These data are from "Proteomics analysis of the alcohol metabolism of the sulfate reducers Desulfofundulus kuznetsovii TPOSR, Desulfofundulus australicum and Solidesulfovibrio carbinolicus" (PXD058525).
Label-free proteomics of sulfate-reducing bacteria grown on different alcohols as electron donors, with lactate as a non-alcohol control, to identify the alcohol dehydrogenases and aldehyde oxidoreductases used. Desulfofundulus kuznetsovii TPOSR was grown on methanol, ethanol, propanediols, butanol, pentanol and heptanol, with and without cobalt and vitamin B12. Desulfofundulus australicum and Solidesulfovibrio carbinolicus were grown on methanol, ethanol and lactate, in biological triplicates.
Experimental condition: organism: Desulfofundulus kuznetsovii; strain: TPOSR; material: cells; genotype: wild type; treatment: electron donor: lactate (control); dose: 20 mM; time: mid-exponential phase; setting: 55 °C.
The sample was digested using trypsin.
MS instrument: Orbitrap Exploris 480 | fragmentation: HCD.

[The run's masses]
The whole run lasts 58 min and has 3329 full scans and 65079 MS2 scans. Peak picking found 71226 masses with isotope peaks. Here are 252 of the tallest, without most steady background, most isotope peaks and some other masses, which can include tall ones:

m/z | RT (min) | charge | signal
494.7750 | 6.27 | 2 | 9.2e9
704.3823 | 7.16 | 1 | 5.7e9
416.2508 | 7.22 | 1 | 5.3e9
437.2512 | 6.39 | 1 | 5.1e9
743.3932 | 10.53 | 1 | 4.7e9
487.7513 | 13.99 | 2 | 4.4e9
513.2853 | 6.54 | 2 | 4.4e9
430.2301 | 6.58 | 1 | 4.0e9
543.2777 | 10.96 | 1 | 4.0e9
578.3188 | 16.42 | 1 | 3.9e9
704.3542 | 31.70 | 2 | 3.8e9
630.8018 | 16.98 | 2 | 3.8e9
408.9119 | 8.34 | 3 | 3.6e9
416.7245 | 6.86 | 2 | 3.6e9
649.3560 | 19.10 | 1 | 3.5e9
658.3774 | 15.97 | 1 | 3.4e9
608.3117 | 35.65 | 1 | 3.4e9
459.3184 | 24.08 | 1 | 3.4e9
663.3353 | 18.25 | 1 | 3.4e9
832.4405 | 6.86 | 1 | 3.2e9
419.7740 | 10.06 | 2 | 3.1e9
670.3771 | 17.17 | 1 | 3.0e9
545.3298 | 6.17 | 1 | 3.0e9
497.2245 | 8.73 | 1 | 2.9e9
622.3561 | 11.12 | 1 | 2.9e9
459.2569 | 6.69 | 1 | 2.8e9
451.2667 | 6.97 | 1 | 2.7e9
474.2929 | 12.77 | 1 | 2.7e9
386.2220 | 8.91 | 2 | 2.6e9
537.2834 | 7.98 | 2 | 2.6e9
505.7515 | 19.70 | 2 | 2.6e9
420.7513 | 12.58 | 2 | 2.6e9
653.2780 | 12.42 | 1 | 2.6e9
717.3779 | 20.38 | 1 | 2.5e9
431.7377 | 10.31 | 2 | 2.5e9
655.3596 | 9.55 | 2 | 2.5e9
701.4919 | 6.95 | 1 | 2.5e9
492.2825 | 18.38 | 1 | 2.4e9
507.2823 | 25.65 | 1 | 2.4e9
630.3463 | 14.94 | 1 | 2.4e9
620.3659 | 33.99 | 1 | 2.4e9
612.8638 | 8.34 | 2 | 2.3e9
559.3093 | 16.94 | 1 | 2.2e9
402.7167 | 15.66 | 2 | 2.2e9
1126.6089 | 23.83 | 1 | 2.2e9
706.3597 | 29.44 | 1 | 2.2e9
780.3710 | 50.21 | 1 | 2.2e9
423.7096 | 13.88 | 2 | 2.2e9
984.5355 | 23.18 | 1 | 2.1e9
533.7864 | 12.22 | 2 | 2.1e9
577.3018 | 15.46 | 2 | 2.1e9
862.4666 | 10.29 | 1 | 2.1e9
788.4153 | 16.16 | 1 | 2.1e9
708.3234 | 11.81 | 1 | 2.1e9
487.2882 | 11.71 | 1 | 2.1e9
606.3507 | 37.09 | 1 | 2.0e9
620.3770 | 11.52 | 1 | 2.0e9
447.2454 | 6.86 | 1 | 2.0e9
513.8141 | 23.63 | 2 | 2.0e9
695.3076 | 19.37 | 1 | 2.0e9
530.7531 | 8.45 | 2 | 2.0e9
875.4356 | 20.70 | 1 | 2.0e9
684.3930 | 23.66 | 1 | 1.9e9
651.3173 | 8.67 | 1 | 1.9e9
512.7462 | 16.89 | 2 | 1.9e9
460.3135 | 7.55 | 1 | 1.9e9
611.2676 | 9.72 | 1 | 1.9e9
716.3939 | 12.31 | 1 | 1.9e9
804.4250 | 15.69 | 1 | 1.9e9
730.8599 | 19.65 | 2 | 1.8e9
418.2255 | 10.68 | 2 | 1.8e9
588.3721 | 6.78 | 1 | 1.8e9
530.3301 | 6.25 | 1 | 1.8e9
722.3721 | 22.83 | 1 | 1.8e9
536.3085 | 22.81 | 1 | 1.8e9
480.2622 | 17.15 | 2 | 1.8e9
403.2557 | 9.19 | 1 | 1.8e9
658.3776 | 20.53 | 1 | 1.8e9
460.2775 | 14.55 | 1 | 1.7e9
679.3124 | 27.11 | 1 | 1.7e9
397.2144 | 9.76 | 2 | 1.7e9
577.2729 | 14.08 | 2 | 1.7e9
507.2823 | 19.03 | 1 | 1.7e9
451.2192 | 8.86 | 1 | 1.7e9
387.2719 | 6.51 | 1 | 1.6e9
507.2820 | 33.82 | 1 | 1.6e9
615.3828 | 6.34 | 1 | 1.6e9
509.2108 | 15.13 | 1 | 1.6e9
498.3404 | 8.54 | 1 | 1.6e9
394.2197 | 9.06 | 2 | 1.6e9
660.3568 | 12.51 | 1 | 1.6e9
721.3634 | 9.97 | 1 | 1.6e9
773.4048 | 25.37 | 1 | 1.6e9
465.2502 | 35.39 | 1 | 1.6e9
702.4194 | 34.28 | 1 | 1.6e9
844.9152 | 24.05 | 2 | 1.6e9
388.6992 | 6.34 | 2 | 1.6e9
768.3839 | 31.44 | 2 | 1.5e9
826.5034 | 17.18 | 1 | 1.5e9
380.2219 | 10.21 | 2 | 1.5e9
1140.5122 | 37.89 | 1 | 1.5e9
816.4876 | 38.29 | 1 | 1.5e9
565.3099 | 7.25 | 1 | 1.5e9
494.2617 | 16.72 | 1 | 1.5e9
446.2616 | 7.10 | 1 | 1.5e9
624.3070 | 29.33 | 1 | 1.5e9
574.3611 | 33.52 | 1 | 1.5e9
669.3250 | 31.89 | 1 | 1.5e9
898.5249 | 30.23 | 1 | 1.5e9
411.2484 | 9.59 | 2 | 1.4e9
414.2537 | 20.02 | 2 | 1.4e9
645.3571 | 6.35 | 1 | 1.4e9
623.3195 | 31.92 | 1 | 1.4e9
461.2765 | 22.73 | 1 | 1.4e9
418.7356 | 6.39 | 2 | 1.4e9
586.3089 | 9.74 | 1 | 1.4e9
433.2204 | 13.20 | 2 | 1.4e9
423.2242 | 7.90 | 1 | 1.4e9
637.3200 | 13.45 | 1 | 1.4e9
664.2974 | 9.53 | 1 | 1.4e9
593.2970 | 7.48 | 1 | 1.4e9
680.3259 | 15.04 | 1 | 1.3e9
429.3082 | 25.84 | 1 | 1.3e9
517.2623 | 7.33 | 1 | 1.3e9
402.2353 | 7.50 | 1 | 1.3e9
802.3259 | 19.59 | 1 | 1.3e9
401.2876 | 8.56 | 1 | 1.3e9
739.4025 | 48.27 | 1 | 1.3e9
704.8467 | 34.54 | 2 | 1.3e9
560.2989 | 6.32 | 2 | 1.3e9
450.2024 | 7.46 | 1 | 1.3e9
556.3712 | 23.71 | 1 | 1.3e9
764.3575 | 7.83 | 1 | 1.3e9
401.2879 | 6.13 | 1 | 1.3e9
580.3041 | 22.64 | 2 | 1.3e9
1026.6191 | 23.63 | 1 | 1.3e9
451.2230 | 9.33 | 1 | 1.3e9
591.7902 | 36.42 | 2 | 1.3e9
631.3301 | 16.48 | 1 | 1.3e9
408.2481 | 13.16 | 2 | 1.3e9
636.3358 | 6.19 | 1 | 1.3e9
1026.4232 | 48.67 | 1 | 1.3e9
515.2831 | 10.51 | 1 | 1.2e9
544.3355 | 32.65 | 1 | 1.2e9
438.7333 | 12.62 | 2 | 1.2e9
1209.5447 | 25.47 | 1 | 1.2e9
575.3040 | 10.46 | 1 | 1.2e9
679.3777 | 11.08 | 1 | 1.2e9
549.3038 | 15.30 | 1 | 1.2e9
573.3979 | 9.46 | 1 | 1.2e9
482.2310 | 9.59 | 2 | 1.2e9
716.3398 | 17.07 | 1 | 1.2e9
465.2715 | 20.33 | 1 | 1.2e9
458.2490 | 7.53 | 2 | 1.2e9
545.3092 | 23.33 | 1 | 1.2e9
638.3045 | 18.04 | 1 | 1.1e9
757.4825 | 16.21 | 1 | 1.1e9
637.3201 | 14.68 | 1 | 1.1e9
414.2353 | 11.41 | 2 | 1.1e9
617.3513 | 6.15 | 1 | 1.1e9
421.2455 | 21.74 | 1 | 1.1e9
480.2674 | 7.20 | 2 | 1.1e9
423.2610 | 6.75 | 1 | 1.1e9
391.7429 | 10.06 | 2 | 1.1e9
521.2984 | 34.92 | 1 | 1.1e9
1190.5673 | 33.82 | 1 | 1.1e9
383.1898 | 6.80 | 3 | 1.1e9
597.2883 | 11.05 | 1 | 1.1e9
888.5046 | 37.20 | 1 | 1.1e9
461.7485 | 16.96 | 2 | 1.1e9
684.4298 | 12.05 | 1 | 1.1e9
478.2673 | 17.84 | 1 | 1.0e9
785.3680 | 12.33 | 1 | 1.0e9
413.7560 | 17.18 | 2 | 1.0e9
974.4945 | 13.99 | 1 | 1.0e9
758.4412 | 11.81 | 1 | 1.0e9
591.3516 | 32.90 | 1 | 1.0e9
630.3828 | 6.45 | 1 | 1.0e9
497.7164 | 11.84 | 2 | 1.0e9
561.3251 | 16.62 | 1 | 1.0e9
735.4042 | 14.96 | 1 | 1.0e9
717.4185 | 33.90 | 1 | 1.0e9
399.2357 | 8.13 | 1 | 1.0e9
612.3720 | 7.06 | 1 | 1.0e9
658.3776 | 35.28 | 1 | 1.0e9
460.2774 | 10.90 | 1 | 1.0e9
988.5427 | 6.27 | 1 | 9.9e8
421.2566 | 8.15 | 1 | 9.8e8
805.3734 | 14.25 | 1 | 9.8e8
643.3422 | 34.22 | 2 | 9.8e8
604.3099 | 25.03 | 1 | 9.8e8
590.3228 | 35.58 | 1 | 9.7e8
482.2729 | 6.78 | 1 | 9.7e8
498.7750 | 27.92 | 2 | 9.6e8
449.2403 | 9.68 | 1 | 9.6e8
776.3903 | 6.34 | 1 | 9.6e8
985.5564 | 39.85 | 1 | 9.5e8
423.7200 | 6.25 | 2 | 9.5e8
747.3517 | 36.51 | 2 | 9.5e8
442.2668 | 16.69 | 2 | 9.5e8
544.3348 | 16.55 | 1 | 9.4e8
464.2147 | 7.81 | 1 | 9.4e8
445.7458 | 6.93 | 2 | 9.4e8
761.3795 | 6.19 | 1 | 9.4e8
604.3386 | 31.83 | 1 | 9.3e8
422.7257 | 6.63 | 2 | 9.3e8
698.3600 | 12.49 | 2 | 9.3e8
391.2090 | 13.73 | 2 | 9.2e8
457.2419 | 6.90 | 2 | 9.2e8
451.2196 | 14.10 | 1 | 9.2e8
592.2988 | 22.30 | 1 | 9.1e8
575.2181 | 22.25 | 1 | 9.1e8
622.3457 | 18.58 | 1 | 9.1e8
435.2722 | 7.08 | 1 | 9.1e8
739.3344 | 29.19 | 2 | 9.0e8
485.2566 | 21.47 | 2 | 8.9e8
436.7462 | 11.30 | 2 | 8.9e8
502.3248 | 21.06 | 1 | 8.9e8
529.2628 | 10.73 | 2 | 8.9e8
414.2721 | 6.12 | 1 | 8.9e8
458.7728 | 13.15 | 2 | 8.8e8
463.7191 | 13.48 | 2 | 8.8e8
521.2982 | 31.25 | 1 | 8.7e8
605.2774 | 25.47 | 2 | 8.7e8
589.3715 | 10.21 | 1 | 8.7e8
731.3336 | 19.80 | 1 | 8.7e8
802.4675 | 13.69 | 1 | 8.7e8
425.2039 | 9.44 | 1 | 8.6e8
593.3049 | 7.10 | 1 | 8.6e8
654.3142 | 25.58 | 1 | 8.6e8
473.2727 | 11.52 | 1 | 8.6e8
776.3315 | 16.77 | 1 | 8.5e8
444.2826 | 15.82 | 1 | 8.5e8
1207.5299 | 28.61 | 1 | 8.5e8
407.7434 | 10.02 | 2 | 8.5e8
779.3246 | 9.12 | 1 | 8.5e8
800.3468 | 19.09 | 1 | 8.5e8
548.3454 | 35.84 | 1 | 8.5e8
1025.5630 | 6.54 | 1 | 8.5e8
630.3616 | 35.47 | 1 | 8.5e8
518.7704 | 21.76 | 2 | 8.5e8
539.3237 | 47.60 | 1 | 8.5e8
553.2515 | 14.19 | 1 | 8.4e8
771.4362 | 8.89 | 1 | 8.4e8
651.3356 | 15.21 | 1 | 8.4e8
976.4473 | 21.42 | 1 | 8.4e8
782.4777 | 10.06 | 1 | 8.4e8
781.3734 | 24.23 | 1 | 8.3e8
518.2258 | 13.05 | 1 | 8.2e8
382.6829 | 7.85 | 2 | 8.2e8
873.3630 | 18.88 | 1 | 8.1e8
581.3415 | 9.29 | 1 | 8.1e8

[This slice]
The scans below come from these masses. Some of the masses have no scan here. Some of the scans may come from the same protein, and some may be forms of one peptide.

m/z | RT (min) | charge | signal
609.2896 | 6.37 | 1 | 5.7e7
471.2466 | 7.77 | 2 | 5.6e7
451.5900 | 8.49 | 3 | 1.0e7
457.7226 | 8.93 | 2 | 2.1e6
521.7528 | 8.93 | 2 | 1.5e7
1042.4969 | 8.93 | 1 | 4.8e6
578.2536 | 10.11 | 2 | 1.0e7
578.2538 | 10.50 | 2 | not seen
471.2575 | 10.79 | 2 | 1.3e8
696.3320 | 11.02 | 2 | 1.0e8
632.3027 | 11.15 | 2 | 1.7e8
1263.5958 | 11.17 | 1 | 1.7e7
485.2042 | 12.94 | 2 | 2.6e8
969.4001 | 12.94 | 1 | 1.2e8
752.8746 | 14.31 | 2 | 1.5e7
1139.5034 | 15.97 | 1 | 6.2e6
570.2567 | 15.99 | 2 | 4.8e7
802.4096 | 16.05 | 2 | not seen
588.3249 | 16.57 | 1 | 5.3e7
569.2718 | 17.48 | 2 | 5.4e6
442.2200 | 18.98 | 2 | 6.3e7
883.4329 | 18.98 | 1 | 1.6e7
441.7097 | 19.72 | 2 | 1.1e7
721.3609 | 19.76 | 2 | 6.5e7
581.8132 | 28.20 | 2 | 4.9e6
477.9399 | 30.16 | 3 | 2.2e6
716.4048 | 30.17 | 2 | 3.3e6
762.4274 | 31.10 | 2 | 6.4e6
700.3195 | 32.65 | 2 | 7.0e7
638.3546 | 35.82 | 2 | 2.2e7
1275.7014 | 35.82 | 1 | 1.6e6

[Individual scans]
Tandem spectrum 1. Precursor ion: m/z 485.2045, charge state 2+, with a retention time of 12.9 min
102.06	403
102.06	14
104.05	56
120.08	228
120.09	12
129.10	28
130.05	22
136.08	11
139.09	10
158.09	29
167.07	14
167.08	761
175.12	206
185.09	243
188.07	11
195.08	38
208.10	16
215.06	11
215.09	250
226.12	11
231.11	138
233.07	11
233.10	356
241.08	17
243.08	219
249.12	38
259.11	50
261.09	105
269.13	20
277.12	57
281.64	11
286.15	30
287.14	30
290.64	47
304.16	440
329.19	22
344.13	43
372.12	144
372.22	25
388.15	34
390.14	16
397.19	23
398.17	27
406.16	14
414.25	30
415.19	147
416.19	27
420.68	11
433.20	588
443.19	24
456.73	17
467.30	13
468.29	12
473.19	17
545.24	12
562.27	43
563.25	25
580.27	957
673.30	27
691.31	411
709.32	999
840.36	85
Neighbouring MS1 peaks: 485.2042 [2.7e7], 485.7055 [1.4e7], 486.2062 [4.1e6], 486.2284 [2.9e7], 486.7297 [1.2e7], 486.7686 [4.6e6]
Peak identities: y1 +R = 175.12 | y2 +E = 304.16 | y3 +E = 433.20 | y4 +F = 580.27 | y4^2 = 290.64 | y5 +E = 709.32 | y6 +M = 840.36 | y6^2 = 420.68 | b2 +EM = 261.09 | b3 +E = 390.14 | y1-NH3 = 158.09 | y2-H2O = 286.15 | y2-NH3 = 287.14 | y3-H2O = 415.19 | y4-H2O = 562.27 | y4-NH3 = 563.25 | y4-H2O^2 = 281.64 | y5-H2O = 691.31 | b2-H2O = 243.08 | b3-H2O = 372.12 | a1 = 102.06 | a2 = 233.10 | EF-CO internal = 249.12 | EF internal = 277.12 | EFE-H2O internal = 388.15 | EFE internal = 406.16 | imm. M = 104.05 | imm. F = 120.08
Ranking:
- EMEFEER: 99%
Source protein: Fructose-1,6-bisphosphate aldolase/phosphatase (fbp, A0A1M6EZI1, Desulfofundulus thermosubterraneus)

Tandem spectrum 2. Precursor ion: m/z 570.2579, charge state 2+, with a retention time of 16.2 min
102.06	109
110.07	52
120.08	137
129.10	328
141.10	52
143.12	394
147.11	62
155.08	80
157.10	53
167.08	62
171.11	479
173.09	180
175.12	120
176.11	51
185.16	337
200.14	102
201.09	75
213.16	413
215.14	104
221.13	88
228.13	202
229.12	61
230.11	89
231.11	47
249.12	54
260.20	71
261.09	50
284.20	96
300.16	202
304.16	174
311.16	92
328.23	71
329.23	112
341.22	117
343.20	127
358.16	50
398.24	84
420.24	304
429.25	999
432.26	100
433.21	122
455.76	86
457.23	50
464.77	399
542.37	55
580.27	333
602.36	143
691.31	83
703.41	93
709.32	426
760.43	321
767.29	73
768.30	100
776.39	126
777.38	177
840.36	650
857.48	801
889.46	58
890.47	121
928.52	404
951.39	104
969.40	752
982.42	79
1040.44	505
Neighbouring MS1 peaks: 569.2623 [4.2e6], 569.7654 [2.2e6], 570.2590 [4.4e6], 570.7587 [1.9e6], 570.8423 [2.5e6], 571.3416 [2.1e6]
Against scan 1, the neutral mass is about 170.11 Da heavier. Recurring here: scan 1's y1, y2, y3, y4, y5 and y6.
Peak identities: y1 +R = 175.12 | y2 +E = 304.16 | y3 +E = 433.21 | y4 +F = 580.27 | y5 +E = 709.32 | y6 +M = 840.36 | y7 +E = 969.40 | y8 +A = 1040.44 | b2 +VA = 171.11 | b3 +E = 300.16 | y5-H2O = 691.31 | y7-H2O = 951.39 | a2 = 143.12 | imm. E = 102.06 | imm. F = 120.08
Ranking:
- VAEMEFEER: 99%
Source protein: Fructose-1,6-bisphosphate aldolase/phosphatase (fbp, A0A1M6EZI1, Desulfofundulus thermosubterraneus)

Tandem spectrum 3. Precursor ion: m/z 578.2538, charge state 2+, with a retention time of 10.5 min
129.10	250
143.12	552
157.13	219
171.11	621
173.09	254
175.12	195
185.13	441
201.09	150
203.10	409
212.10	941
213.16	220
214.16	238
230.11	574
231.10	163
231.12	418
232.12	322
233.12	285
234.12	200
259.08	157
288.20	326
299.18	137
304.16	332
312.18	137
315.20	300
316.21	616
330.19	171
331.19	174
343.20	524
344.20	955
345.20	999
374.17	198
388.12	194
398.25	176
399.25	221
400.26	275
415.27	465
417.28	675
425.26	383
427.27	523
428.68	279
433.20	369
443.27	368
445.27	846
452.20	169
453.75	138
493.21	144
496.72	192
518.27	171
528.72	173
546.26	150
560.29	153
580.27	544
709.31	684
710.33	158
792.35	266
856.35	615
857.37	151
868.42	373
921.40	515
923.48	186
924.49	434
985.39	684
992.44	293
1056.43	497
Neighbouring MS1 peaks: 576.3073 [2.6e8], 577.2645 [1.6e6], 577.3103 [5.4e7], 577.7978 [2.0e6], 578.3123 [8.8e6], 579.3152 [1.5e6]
Relative to scan 2, this peptide measures about 15.99 Da heavier. Shared peaks include scan 2's b2, y1, y2, y3, y4 and y5. Shifted by that mass: scan 2's y6 to 856.35, y7 to 985.39, y8 to 1056.43.
Peak identities: y1 +R = 175.12 | y2 +E = 304.16 | y3 +E = 433.20 | y4 +F = 580.27 | y5 +E = 709.31 | y6 +M(ox) = 856.35 | y6^2 = 428.68 | y7 +E = 985.39 | y7^2 = 493.21 | y8 +A = 1056.43 | y8^2 = 528.72 | b2 +VA = 171.11 | y6-CH4SO = 792.35 | y7-CH4SO = 921.40 | y8-CH4SO = 992.44 | y8-CH4SO^2 = 496.72 | a2 = 143.12
Ranking:
- VAEM(ox)EFEER: 99%
Source protein: Fructose-1,6-bisphosphate aldolase/phosphatase (fbp, A0A1M6EZI1, Desulfofundulus thermosubterraneus)

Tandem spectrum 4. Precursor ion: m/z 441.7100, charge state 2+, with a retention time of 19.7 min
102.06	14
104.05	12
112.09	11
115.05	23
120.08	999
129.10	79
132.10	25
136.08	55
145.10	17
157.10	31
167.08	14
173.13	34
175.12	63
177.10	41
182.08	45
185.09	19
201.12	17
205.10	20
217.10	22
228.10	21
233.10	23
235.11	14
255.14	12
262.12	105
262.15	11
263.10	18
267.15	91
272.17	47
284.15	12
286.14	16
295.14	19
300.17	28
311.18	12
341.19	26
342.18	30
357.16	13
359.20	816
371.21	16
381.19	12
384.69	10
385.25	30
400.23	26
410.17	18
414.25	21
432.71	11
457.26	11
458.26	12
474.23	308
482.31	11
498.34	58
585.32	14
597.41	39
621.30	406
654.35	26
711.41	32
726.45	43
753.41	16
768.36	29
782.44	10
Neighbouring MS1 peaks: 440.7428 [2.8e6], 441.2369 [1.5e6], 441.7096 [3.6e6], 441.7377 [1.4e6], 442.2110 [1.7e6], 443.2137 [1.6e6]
Peak identities: y1 +R = 175.12 | y2 +S = 262.15 | y3 +P = 359.20 | y4 +D = 474.23 | y5 +F = 621.30 | y6 +F = 768.36 | y6^2 = 384.69 | b2 +GG = 115.05 | b3 +F = 262.12 | y3-H2O = 341.19 | y3-NH3 = 342.18 | parent-H2O^2 = 432.71 | PS-CO internal = 157.10 | PS-H2O internal = 167.08 | GF-CO internal = 177.10 | PS internal = 185.09 | GF internal = 205.10 | FD-CO internal = 235.11 | FD internal = 263.10 | FFD internal = 410.17 | imm. R-NH3 = 112.09 | imm. F = 120.08
Ranking:
- GGFFDPSR: 99%
Source protein: Copper amine oxidase N-terminal domain-containing protein (SAMN02745219_02176, A0A1M6I0Y8, Desulfofundulus thermosubterraneus)

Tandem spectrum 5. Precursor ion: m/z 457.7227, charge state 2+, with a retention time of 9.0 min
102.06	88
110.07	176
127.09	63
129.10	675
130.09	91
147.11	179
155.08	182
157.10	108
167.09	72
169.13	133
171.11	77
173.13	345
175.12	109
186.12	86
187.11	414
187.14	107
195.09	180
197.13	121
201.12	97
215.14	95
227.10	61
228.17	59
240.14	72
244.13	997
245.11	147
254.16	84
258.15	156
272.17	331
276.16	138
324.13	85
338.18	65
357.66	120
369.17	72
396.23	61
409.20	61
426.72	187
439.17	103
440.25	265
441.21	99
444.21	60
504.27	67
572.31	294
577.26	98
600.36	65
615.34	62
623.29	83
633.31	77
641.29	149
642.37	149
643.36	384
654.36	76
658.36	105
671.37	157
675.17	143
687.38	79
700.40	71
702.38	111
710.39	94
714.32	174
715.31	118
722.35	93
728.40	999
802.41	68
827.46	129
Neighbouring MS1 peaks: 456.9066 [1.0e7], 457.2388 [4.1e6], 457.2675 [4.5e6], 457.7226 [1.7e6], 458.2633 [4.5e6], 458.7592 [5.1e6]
Peak identities: y1 +K = 147.11 | y2 +E = 276.16 | y4 +WD = 577.26 | y5 +H = 714.32 | y5^2 = 357.66 | b2 +TV = 201.12 | b3 +H = 338.18 | y1-H2O = 129.10 | y1-NH3 = 130.09 | y2-H2O = 258.15 | a2 = 173.13 | imm. E = 102.06 | imm. H = 110.07
Ranking:
- TVHWDEK: 25%
Source protein: Copper amine oxidase N-terminal domain-containing protein (SAMN02745219_02176, A0A1M6I0Y8, Desulfofundulus thermosubterraneus), if the peptide is right

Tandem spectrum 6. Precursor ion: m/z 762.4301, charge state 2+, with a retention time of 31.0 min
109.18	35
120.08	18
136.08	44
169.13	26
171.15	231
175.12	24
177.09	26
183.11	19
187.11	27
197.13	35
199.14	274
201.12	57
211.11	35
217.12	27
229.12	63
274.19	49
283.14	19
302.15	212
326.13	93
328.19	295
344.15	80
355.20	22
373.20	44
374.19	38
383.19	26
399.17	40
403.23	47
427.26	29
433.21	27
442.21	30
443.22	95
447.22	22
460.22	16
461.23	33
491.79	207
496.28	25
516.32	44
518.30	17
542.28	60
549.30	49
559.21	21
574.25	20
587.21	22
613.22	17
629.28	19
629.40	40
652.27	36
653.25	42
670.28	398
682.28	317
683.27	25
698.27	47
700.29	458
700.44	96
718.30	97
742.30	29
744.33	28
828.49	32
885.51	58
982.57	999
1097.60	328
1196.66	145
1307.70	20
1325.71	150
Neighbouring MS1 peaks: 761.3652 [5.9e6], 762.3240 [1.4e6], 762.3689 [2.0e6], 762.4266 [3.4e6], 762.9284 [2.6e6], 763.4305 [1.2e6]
Peak identities: y1 +R = 175.12 | y2 +V = 274.19 | y3 +E = 403.23 | y4 +L = 516.32 | y5 +L = 629.40 | y6 +A = 700.44 | y7 +Q = 828.49 | y8 +G = 885.51 | y9 +P = 982.57 | y9^2 = 491.79 | y10 +D = 1097.60 | y10^2 = 549.30 | y11 +V = 1196.66 | y12 +E = 1325.71 | b2 +VV = 199.14 | b3 +E = 328.19 | b4 +V = 427.26 | b5 +D = 542.28 | y12-H2O = 1307.70 | a2 = 171.15 | VE-CO internal = 201.12 | VE-H2O internal = 211.11 | VE internal = 229.12 | PGQ internal = 283.14 | EVD-H2O internal = 326.13 | EVD internal = 344.15 | VEVD internal = 443.22
Ranking:
- VVEVDPGQALLEVR: 99%
Source protein: Copper amine oxidase N-terminal domain-containing protein (SAMN02745219_02176, A0A1M6I0Y8, Desulfofundulus thermosubterraneus)

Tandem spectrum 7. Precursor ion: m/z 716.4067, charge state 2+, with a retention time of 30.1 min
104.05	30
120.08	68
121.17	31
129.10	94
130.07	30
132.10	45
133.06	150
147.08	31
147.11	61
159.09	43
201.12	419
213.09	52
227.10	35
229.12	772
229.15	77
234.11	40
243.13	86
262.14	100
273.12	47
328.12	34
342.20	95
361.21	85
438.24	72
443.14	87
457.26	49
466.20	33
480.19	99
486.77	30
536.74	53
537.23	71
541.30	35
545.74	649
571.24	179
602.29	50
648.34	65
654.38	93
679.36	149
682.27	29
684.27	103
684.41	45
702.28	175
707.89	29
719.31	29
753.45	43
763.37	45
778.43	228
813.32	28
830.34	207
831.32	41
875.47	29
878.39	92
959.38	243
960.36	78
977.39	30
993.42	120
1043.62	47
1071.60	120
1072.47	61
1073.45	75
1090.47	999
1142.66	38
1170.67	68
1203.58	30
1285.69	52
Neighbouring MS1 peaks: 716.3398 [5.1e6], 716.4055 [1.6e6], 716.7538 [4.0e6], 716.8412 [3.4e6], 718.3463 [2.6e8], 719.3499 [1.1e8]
Peak identities: y1 +K = 147.11 | y2 +D = 262.14 | y3 +V = 361.21 | y6 +PPV = 654.38 | y7 +V = 753.45 | b5 = 679.36 | b6 +V = 778.43 | b7 +P = 875.47 | b7^2 = 438.24 | b8^2 +P = 486.77 | b9 +V = 1071.60 | b10 +V = 1170.67 | b11 +D = 1285.69 | y1-H2O = 129.10 | parent-NH3^2 = 707.89 | imm. F = 120.08
Ranking:
- RLFFDVPPVVDK: 90%
Source protein: Copper amine oxidase N-terminal domain-containing protein (SAMN02745219_02176, A0A1M6I0Y8, Desulfofundulus thermosubterraneus)

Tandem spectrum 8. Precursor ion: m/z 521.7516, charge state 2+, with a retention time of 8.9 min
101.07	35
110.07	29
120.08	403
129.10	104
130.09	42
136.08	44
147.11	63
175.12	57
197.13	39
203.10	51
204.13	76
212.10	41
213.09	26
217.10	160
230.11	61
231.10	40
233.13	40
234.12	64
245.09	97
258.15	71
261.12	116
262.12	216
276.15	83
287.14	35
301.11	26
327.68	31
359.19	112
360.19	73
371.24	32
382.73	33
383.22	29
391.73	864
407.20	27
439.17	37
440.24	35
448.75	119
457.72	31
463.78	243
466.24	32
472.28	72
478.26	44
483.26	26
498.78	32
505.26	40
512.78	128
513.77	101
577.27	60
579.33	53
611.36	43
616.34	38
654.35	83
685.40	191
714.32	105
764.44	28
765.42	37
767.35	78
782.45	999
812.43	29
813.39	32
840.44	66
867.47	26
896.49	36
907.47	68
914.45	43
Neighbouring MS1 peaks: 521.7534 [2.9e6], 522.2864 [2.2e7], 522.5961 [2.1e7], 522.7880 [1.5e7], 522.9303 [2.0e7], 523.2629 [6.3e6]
Peak identities: y1 +K = 147.11 | y2 +E = 276.15 | y4 +WD = 577.27 | y5 +H = 714.32 | y6 +V = 813.39 | y6^2 = 407.20 | y7 +T = 914.45 | y7^2 = 457.72 | b3 +GAT = 230.11 | b5 +VH = 466.24 | b7 +WD = 767.35 | y1-H2O = 129.10 | y1-NH3 = 130.09 | y2-H2O = 258.15 | b3-H2O = 212.10 | a2 = 101.07 | imm. H = 110.07
Ranking:
- GATVHWDEK: 90%
Source protein: Copper amine oxidase N-terminal domain-containing protein (SAMN02745219_02176, A0A1M6I0Y8, Desulfofundulus thermosubterraneus)

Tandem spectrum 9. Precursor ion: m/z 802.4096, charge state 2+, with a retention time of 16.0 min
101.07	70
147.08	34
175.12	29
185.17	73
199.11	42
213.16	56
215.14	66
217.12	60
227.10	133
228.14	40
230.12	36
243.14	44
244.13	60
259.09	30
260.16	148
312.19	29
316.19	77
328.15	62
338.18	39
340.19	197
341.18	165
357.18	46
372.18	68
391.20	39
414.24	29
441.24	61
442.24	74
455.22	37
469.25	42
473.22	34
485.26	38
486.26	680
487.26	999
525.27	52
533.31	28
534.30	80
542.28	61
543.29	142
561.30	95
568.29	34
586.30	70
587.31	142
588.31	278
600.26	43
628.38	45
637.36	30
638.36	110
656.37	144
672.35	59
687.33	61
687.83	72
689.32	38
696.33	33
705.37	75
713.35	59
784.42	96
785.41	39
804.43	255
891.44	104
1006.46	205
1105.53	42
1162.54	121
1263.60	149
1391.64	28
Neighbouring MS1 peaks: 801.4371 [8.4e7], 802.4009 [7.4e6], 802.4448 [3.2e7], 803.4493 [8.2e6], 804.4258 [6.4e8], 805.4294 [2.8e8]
Peak identities: y1 +R = 175.12 | y2 +Y = 338.18 | y4 +PV = 534.30 | y6 +GN = 705.37 | y8 +GE = 891.44 | y9 +D = 1006.46 | y10 +V = 1105.53 | y11 +G = 1162.54 | y12 +T = 1263.60 | y13^2 +Q = 696.33 | b2 +VL = 213.16 | y13-H2O^2 = 687.33 | y13-NH3^2 = 687.83 | a2 = 185.17 | imm. Q = 101.07
Ranking:
- VLQTGVDGEGNPVYR: 99%
Source protein: DUF1659 domain-containing protein (SAMN02745219_02188, A0A1M6I201, Desulfofundulus thermosubterraneus)

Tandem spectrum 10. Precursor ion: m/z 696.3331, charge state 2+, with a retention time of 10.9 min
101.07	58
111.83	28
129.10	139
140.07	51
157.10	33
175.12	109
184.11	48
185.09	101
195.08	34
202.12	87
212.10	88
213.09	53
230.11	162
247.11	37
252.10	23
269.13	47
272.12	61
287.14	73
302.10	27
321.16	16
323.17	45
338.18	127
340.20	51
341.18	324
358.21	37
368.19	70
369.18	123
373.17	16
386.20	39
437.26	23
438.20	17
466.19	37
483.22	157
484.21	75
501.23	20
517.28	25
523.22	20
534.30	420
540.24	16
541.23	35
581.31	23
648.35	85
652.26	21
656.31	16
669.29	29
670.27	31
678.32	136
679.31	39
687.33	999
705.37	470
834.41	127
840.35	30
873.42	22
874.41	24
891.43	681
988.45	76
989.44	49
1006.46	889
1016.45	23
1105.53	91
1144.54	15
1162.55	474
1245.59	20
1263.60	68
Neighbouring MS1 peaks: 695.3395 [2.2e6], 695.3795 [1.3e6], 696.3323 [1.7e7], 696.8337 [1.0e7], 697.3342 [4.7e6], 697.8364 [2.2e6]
Relative to scan 9, this peptide measures about 212.15 Da lighter. The peaks in common include that scan's y2, y4, y6, y8, y9, y10, y11 and y12.
Peak identities: y1 +R = 175.12 | y2 +Y = 338.18 | y4 +PV = 534.30 | y5 +N = 648.35 | y6 +G = 705.37 | y7 +E = 834.41 | y8 +G = 891.43 | y9 +D = 1006.46 | y10 +V = 1105.53 | y11 +G = 1162.55 | y12 +T = 1263.60 | b2 +QT = 230.11 | b3 +G = 287.14 | b4 +V = 386.20 | b5 +D = 501.23 | y2-NH3 = 321.16 | y4-NH3 = 517.28 | y8-H2O = 873.42 | y8-NH3 = 874.41 | y9-H2O = 988.45 | y9-NH3 = 989.44 | y11-H2O = 1144.54 | y12-H2O = 1245.59 | b2-H2O = 212.10 | b2-NH3 = 213.09 | b3-H2O = 269.13 | b4-H2O = 368.19 | b4-NH3 = 369.18 | b5-H2O = 483.22 | b5-NH3 = 484.21 | b6-H2O = 540.24 | b6-NH3 = 541.23 | b7-H2O = 669.29 | b7-NH3 = 670.27 | b9-H2O = 840.35 | a1 = 101.07 | a2 = 202.12 | a4 = 358.21 | parent-H2O^2 = 687.33 | GV-CO internal = 129.10 | GV internal = 157.10 | GVD internal = 272.12 | DGE internal = 302.10 | TGVD internal = 373.17
Ranking:
- QTGVDGEGNPVYR: 99%
Source protein: DUF1659 domain-containing protein (SAMN02745219_02188, A0A1M6I201, Desulfofundulus thermosubterraneus)

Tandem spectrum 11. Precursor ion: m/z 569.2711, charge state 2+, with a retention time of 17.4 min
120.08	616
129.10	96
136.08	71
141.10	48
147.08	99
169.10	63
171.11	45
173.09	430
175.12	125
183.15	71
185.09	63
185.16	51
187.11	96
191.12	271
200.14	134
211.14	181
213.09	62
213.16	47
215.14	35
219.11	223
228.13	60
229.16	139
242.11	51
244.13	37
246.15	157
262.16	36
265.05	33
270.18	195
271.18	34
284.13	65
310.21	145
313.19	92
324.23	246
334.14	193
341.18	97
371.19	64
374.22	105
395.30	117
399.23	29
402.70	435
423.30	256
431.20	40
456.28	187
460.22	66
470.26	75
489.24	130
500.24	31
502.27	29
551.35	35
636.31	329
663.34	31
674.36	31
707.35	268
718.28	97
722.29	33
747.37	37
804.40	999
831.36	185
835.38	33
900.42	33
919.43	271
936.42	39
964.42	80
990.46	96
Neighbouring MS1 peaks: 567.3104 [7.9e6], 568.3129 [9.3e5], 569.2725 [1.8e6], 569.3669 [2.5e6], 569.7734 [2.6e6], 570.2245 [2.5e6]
Peak identities: y1 +R = 175.12 | y3 +QA = 374.22 | y4 +D = 489.24 | y5 +F = 636.31 | y6 +A = 707.35 | y7 +P = 804.40 | y7^2 = 402.70 | y8 +D = 919.43 | y8^2 = 460.22 | y9 +A = 990.46 | b2 +FA = 219.11 | b3 +D = 334.14 | b4 +P = 431.20 | a2 = 191.12 | PA-CO internal = 141.10 | PA internal = 169.10 | DP-CO internal = 185.09 | DP internal = 213.09 | ADP internal = 284.13 | imm. F = 120.08
Ranking:
- FADPAFDQAR: 99%
Source protein: Fructose-1,6-bisphosphate aldolase/phosphatase (fbp, A0A1M6EZI1, Desulfofundulus thermosubterraneus)

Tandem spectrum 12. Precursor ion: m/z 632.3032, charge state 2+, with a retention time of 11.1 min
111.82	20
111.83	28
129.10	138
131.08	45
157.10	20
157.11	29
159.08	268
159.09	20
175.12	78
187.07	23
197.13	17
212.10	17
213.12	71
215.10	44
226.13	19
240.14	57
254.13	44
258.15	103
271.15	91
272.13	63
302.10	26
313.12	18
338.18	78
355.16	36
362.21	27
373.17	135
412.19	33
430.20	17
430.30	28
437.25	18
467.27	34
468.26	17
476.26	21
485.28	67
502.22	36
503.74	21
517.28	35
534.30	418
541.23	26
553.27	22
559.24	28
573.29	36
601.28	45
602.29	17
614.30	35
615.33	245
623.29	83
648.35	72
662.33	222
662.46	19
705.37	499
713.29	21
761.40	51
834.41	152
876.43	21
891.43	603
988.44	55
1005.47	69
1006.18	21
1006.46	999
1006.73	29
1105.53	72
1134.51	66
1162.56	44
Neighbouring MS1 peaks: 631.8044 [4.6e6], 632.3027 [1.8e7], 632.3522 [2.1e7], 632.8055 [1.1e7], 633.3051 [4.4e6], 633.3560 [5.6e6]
Against scan 10, this peptide measures about 128.06 Da lighter. Shared peaks include that scan's y4, y5, y6, y7, y8, y9, y10 and y11. Shifted by that mass: scan 10's b3 to 159.08 (b2 here), b4 to 258.15 (b3 here), b5 to 373.17 (b4 here).
Peak identities: y1 +R = 175.12 | y2 +Y = 338.18 | y3 +V = 437.25 | y4 +P = 534.30 | y5 +N = 648.35 | y6 +G = 705.37 | y7 +E = 834.41 | y8 +G = 891.43 | y9 +D = 1006.46 | y9^2 = 503.74 | y10 +V = 1105.53 | y10^2 = 553.27 | y11 +G = 1162.56 | b2 +TG = 159.08 | b3 +V = 258.15 | b4 +D = 373.17 | b5 +G = 430.20 | b6 +E = 559.24 | y1-H2O = 157.11 | y4-NH3 = 517.28 | y9-H2O = 988.44 | b3-H2O = 240.14 | b4-H2O = 355.16 | b5-H2O = 412.19 | b6-H2O = 541.23 | a2 = 131.08 | parent-H2O^2 = 623.29 | GV-CO internal = 129.10 | GV internal = 157.10 | GE internal = 187.07 | NP internal = 212.10 | VD internal = 215.10 | GVD internal = 272.13 | DGE internal = 302.10
Ranking:
- TGVDGEGNPVYR: 99%
Source protein: DUF1659 domain-containing protein (SAMN02745219_02188, A0A1M6I201, Desulfofundulus thermosubterraneus)

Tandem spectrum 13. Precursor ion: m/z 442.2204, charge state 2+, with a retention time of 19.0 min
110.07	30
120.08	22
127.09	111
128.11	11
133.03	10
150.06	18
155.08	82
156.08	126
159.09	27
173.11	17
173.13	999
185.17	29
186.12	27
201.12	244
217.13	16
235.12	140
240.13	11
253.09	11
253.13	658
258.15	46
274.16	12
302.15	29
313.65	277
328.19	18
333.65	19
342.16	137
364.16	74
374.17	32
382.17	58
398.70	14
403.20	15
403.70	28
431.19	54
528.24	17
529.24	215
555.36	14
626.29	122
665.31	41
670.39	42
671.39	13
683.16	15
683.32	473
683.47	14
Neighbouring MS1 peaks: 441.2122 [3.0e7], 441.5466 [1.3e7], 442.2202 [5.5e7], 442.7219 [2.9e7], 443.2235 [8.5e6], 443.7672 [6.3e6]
Peak identities: y1 +H = 156.08 | y2 +P = 253.13 | y3 +E = 382.17 | y4 +F = 529.24 | y5 +P = 626.29 | y5^2 = 313.65 | y6 +G = 683.32 | y6^2 = 342.16 | y7^2 +L = 398.70 | b2 +SL = 201.12 | b3 +G = 258.15 | y2-H2O = 235.12 | y3-H2O = 364.16 | y6-H2O = 665.31 | b3-H2O = 240.13 | a2 = 173.13 | GP-CO internal = 127.09 | GP internal = 155.08 | GPF internal = 302.15 | PFE internal = 374.17 | GPFE internal = 431.19 | imm. H = 110.07 | imm. F = 120.08
Ranking:
- SLGPFEPH: 99%
Source protein: Fructose-1,6-bisphosphate aldolase/phosphatase (fbp, A0A1M6EZI1, Desulfofundulus thermosubterraneus)

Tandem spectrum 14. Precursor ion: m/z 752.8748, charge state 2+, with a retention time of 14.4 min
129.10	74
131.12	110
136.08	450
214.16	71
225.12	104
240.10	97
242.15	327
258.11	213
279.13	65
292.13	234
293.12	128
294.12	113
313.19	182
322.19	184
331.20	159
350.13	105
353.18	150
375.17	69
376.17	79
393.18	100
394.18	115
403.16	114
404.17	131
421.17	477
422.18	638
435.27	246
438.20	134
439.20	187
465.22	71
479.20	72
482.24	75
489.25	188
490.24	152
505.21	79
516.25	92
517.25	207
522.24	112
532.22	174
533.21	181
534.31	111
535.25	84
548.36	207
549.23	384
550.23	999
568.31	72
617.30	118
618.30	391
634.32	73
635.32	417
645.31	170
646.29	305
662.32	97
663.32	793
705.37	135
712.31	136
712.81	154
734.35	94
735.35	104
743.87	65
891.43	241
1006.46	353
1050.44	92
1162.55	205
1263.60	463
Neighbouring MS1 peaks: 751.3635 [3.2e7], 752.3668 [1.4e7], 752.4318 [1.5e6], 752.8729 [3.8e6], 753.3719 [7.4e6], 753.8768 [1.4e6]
Compared with scan 9, the neutral mass is about 99.07 Da lighter. The peaks in common include scan 9's y4, y6, y8, y9, y11 and y12.
Peak identities: y4 = 534.31 | y6 +GN = 705.37 | y8 +GE = 891.43 | y9 +D = 1006.46 | y11 +GV = 1162.55 | y12 +T = 1263.60 | b2 +LQ = 242.15 | b2-NH3 = 225.12 | a2 = 214.16 | parent-H2O^2 = 743.87 | imm. Y = 136.08
Ranking:
- LQTGVDGEGNPVYR: 90%
Source protein: DUF1659 domain-containing protein (SAMN02745219_02188, A0A1M6I201, Desulfofundulus thermosubterraneus)

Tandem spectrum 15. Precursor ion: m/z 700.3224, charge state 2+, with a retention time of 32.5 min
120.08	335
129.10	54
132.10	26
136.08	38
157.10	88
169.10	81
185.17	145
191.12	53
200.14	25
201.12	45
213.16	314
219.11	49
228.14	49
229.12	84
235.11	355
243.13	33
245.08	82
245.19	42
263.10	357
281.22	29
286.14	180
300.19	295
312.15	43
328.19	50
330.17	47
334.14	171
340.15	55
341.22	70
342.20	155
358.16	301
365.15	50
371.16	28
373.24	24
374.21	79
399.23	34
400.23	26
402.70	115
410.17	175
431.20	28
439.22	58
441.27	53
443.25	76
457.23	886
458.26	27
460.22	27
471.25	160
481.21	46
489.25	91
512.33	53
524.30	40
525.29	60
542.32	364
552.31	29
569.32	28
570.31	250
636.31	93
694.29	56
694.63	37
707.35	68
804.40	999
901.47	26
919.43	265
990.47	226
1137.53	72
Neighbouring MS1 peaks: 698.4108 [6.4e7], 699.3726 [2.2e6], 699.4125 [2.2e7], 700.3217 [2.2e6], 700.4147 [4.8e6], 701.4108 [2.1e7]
Compared with scan 11, this peptide measures about 262.10 Da heavier. Recurring here: that scan's y4, y5, y6, y7, y7^2, y8, y8^2 and y9. Shifted by that mass: that scan's b2 to 481.21 (b4 here).
Peak identities: y3 +QAR = 374.21 | y4 +D = 489.25 | y5 +F = 636.31 | y6 +A = 707.35 | y7 +P = 804.40 | y7^2 = 402.70 | y8 +D = 919.43 | y8^2 = 460.22 | y9 +A = 990.47 | y10 +F = 1137.53 | b2 +DF = 263.10 | b3 +F = 410.17 | b4 +A = 481.21 | a2 = 235.11 | FAD internal = 334.14 | FADP internal = 431.20 | imm. F = 120.08
Ranking:
- DFFADPAFDQAR: 99%
Source protein: Fructose-1,6-bisphosphate aldolase/phosphatase (fbp, A0A1M6EZI1, Desulfofundulus thermosubterraneus)

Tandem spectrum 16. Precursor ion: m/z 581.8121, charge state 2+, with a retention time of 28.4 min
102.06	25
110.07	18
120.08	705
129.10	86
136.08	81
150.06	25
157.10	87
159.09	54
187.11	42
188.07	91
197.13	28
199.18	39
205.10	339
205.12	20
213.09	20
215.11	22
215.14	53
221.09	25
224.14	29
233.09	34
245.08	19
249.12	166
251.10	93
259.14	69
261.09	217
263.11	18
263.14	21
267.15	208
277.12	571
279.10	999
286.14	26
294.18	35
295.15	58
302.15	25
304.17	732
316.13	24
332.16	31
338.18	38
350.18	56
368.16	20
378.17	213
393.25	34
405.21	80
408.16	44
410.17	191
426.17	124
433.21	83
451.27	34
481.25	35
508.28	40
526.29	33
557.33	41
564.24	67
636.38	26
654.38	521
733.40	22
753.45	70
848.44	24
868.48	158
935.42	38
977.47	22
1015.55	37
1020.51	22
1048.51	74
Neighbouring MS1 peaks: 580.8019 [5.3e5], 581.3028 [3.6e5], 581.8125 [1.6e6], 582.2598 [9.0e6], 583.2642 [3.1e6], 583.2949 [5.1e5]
Compared with scan 7, this peptide measures about 269.19 Da lighter. Shared peaks include scan 7's y6 and y7. Moved by the same mass: that scan's b5 to 410.17 (b3 here).
Peak identities: y5 = 557.33 | y6 +P = 654.38 | y7 +V = 753.45 | y8 +D = 868.48 | y9 +F = 1015.55 | y9^2 = 508.28 | b2 +FF = 295.15 | b3 +D = 410.17 | y1-H2O = 129.10 | y6-H2O = 636.38 | a2 = 267.15 | VPP internal = 294.18 | VPPV internal = 393.25 | imm. F = 120.08
Ranking:
- FFDVPPVVDK: 99%
Source protein: Copper amine oxidase N-terminal domain-containing protein (SAMN02745219_02176, A0A1M6I0Y8, Desulfofundulus thermosubterraneus)

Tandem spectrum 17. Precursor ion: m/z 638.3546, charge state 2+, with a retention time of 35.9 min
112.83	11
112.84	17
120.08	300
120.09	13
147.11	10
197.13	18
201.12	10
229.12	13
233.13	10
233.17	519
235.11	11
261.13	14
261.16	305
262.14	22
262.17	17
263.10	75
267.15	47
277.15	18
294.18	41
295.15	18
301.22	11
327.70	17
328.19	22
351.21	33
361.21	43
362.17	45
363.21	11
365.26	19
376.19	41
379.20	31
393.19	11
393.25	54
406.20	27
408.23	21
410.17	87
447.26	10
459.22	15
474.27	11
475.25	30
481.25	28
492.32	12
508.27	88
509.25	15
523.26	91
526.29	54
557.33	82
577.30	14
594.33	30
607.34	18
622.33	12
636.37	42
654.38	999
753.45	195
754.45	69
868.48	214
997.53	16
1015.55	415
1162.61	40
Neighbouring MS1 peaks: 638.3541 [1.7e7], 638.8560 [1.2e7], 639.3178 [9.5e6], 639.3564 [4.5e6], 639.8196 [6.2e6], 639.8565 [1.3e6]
Compared with scan 16, this peptide measures about 113.09 Da heavier. Recurring here: scan 16's y5, y6, y7, y8 and y9. Shifted by that mass: that scan's b2 to 408.23 (b3 here), b3 to 523.26 (b4 here).
Peak identities: y1 +K = 147.11 | y2 +D = 262.14 | y5 +PVV = 557.33 | y6 +P = 654.38 | y6^2 = 327.70 | y7 +V = 753.45 | y8 +D = 868.48 | y9 +F = 1015.55 | y10 +F = 1162.61 | b2 +LF = 261.16 | b3 +F = 408.23 | b4 +D = 523.26 | b5 +V = 622.33 | y6-H2O = 636.37 | y9-H2O = 997.53 | a2 = 233.17 | a5 = 594.33 | VP internal = 197.13 | FD-CO internal = 235.11 | FD internal = 263.10 | FF-CO internal = 267.15 | VPP internal = 294.18 | FF internal = 295.15 | FDV internal = 362.17 | VPPV internal = 393.25 | FFD internal = 410.17 | FDVP internal = 459.22 | imm. F = 120.08
Ranking:
- LFFDVPPVVDK: 99%
Source protein: Copper amine oxidase N-terminal domain-containing protein (SAMN02745219_02176, A0A1M6I0Y8, Desulfofundulus thermosubterraneus)

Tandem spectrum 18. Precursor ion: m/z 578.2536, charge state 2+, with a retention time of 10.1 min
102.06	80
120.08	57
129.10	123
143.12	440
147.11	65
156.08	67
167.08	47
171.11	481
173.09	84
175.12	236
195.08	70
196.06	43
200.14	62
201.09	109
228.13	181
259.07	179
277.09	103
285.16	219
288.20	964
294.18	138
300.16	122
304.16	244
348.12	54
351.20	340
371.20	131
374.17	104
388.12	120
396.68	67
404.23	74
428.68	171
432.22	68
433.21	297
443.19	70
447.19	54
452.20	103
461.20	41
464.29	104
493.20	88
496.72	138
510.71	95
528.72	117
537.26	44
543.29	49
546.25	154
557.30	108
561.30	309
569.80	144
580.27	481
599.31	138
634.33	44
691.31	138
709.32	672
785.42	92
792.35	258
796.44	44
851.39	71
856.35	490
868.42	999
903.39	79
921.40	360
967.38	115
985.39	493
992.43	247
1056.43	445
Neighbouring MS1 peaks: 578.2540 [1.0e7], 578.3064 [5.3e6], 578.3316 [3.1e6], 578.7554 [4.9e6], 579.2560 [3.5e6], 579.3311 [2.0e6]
Same precursor as scan 3 and at about the same time. Shared peaks include scan 3's y4, y5, y6, y6^2, y7, y7^2, y8 and y8^2.
Peak identities: y1 +R = 175.12 | y2 +E = 304.16 | y3 +E = 433.21 | y4 +F = 580.27 | y5 +E = 709.32 | y6 +M(ox) = 856.35 | y6^2 = 428.68 | y7 +E = 985.39 | y7^2 = 493.20 | y8 +A = 1056.43 | y8^2 = 528.72 | b2 +VA = 171.11 | b3 +E = 300.16 | b4 +M(ox) = 447.19 | y5-H2O = 691.31 | y6-CH4SO = 792.35 | y6-CH4SO^2 = 396.68 | y7-CH4SO = 921.40 | y7-H2O = 967.38 | y8-CH4SO = 992.43 | y8-CH4SO^2 = 496.72 | a2 = 143.12 | parent-CH4SO^2 = 546.25 | AE-CO internal = 173.09 | AE internal = 201.09 | EM(ox)-H2O internal = 259.07 | EM(ox) internal = 277.09 | AEM(ox) internal = 348.12 | imm. E = 102.06 | imm. F = 120.08
Ranking:
- VAEM(ox)EFEER: 99%
Source protein: Fructose-1,6-bisphosphate aldolase/phosphatase (fbp, A0A1M6EZI1, Desulfofundulus thermosubterraneus)

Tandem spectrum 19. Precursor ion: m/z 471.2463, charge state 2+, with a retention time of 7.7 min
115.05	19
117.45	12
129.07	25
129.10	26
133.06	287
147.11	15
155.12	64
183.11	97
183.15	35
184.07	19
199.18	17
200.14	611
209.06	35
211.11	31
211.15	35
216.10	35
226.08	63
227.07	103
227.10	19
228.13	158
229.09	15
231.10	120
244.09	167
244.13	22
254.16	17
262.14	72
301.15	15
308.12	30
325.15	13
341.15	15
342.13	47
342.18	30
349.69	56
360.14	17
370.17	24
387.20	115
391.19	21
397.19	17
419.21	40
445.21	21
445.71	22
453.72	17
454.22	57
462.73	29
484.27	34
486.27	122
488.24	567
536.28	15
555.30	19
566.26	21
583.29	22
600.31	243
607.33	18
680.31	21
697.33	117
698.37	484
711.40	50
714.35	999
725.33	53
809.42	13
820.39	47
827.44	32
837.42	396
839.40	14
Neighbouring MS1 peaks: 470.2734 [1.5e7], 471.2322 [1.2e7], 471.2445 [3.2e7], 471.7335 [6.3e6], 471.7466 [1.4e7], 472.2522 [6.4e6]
Peak identities: y2 +PD = 231.10 | y3 +R = 387.20 | y4 +V = 486.27 | y5 +N = 600.31 | y6 +N = 714.35 | y7 +L = 827.44 | b2 +NL = 228.13 | b3 +N = 342.18 | b6 +NVR = 711.40 | y3-NH3 = 370.17 | y6-NH3 = 697.33 | b2-NH3 = 211.11 | b3-NH3 = 325.15 | a2 = 200.14 | parent-NH3^2 = 462.73 | NN internal = 229.09 | RP internal = 254.16 | NNVR internal = 484.27
Ranking:
- NLNNVRPD: 99%
Source protein: DUF1659 domain-containing protein (SAMN02745219_02188, A0A1M6I201, Desulfofundulus thermosubterraneus)

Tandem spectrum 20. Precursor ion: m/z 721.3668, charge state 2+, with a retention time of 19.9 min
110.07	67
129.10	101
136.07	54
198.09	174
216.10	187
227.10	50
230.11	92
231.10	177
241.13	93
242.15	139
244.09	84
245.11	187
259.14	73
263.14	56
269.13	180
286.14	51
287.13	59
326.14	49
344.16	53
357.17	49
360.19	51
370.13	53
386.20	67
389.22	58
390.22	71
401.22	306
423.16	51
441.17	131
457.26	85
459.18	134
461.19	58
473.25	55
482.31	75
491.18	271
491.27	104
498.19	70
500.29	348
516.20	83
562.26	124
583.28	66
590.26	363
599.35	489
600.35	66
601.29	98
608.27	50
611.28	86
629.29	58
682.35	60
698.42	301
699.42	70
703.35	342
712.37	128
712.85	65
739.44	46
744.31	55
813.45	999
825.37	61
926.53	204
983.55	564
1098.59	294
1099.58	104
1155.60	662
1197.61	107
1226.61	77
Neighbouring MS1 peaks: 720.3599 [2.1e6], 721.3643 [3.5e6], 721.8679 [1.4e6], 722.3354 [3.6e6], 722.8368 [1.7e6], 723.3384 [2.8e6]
Peak identities: y2 +PE = 245.11 | y3 +R = 401.22 | y4 +V = 500.29 | y5 +V = 599.35 | y6 +V = 698.42 | y7 +D = 813.45 | y8 +L = 926.53 | y9 +G = 983.55 | y10 +D = 1098.59 | y11 +G = 1155.60 | b3 +AGS = 216.10 | b4 +A = 287.13 | b5 +G = 344.16 | b6 +D = 459.18 | b7 +G = 516.20 | b8 +L = 629.29 | b9 +D = 744.31 | b13 = 1197.61 | y2-H2O = 227.10 | b3-H2O = 198.09 | b4-H2O = 269.13 | b5-H2O = 326.14 | b6-H2O = 441.17 | b7-H2O = 498.19 | b8-H2O = 611.28 | b10-H2O = 825.37 | a4 = 259.14 | parent-H2O^2 = 712.37 | parent-NH3^2 = 712.85 | AGD internal = 244.09 | DGL internal = 286.14
Ranking:
- AGSAGDGLDVVVRPE: 95%
Source protein: Copper amine oxidase N-terminal domain-containing protein (SAMN02745219_02176, A0A1M6I0Y8, Desulfofundulus thermosubterraneus)

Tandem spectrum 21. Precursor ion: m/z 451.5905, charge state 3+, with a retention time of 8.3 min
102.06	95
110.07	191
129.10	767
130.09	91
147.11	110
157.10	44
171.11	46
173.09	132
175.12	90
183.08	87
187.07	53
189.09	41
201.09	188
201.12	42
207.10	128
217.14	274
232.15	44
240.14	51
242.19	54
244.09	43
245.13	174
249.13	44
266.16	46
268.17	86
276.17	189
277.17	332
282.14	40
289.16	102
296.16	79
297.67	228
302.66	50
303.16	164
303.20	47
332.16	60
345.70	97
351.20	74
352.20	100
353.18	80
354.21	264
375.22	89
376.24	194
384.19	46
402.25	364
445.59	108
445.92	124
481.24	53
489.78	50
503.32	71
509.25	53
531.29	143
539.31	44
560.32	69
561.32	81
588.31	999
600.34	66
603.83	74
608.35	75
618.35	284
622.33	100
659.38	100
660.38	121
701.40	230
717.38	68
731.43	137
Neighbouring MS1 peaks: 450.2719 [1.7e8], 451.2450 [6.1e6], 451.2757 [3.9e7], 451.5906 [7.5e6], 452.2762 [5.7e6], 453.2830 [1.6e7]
Peak identities: y1 +K = 147.11 | y3 +VE = 375.22 | y4 +K = 503.32 | y5 +D = 618.35 | y6 +L = 731.43 | y10^2 = 608.35 | b2 +HK = 266.16 | b4 +EN = 509.25 | b5 +L = 622.33 | b8^2 +LDK = 489.78 | b9^2 +V = 539.31 | b10^2 +E = 603.83 | y1-H2O = 129.10 | y1-NH3 = 130.09 | y5-H2O = 600.34 | b5-H2O^2 = 302.66 | b5-NH3^2 = 303.16 | parent-H2O^3 = 445.59 | parent-NH3^3 = 445.92 | imm. E = 102.06 | imm. H = 110.07
Ranking:
- HKENLLDKVEK: 99%
Source protein: Ferredoxin (SAMN02745219_02238, A0A1M6I7X9, Desulfofundulus thermosubterraneus)

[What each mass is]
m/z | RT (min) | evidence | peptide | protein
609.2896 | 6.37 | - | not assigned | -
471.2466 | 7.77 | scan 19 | NLNNVRPD | DUF1659 domain-containing protein (A0A1M6I201)
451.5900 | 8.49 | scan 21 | HKENLLDKVEK | Ferredoxin (A0A1M6I7X9)
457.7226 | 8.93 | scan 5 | TVHWDEK (only a guess) | Copper amine oxidase N-terminal domain-containing protein (A0A1M6I0Y8), if the peptide is right
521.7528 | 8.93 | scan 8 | GATVHWDEK | Copper amine oxidase N-terminal domain-containing protein (A0A1M6I0Y8)
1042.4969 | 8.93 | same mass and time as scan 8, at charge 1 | GATVHWDEK | Copper amine oxidase N-terminal domain-containing protein (A0A1M6I0Y8)
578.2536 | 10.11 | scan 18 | VAEM(ox)EFEER | fbp
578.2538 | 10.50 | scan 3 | VAEM(ox)EFEER | fbp
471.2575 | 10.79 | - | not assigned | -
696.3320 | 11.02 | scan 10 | QTGVDGEGNPVYR | DUF1659 domain-containing protein (A0A1M6I201)
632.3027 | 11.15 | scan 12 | TGVDGEGNPVYR | DUF1659 domain-containing protein (A0A1M6I201)
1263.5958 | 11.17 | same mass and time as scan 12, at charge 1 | TGVDGEGNPVYR | DUF1659 domain-containing protein (A0A1M6I201)
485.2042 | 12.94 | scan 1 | EMEFEER | fbp
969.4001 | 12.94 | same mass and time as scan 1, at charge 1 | EMEFEER | fbp
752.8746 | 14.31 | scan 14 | LQTGVDGEGNPVYR | DUF1659 domain-containing protein (A0A1M6I201)
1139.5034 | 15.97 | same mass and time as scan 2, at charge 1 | VAEMEFEER | fbp
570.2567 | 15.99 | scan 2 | VAEMEFEER | fbp
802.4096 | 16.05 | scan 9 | VLQTGVDGEGNPVYR | DUF1659 domain-containing protein (A0A1M6I201)
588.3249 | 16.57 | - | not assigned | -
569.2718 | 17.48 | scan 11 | FADPAFDQAR | fbp
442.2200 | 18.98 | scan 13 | SLGPFEPH | fbp
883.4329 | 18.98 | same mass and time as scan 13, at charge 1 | SLGPFEPH | fbp
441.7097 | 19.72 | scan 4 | GGFFDPSR | Copper amine oxidase N-terminal domain-containing protein (A0A1M6I0Y8)
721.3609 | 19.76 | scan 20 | AGSAGDGLDVVVRPE | Copper amine oxidase N-terminal domain-containing protein (A0A1M6I0Y8)
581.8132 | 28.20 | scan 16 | FFDVPPVVDK | Copper amine oxidase N-terminal domain-containing protein (A0A1M6I0Y8)
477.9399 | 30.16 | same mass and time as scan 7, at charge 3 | RLFFDVPPVVDK | Copper amine oxidase N-terminal domain-containing protein (A0A1M6I0Y8)
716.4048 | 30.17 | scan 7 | RLFFDVPPVVDK | Copper amine oxidase N-terminal domain-containing protein (A0A1M6I0Y8)
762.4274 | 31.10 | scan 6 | VVEVDPGQALLEVR | Copper amine oxidase N-terminal domain-containing protein (A0A1M6I0Y8)
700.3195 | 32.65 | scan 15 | DFFADPAFDQAR | fbp
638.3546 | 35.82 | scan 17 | LFFDVPPVVDK | Copper amine oxidase N-terminal domain-containing protein (A0A1M6I0Y8)
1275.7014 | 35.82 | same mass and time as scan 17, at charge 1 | LFFDVPPVVDK | Copper amine oxidase N-terminal domain-containing protein (A0A1M6I0Y8)

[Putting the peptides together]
- Scans 1, 2, 3, 11, 13, 15 and 18: 5 peptides of Fructose-1,6-bisphosphate aldolase/phosphatase (fbp, A0A1M6EZI1, Desulfofundulus thermosubterraneus). These scans cover residues 111-119, 307-318 and 330-337 of its 364 residues.
- Scans 4, 6, 7, 8, 16, 17 and 20: 7 peptides of Copper amine oxidase N-terminal domain-containing protein (SAMN02745219_02176, A0A1M6I0Y8, Desulfofundulus thermosubterraneus). These scans cover residues 89-102, 131-138, 214-228, 412-423 and 438-446 of its 520 residues. Scan 5 may belong here too.
- Scans 9, 10, 12, 14 and 19: 5 peptides of DUF1659 domain-containing protein (SAMN02745219_02188, A0A1M6I201, Desulfofundulus thermosubterraneus). These scans cover residues 15-29 and 32-39 of its 74 residues.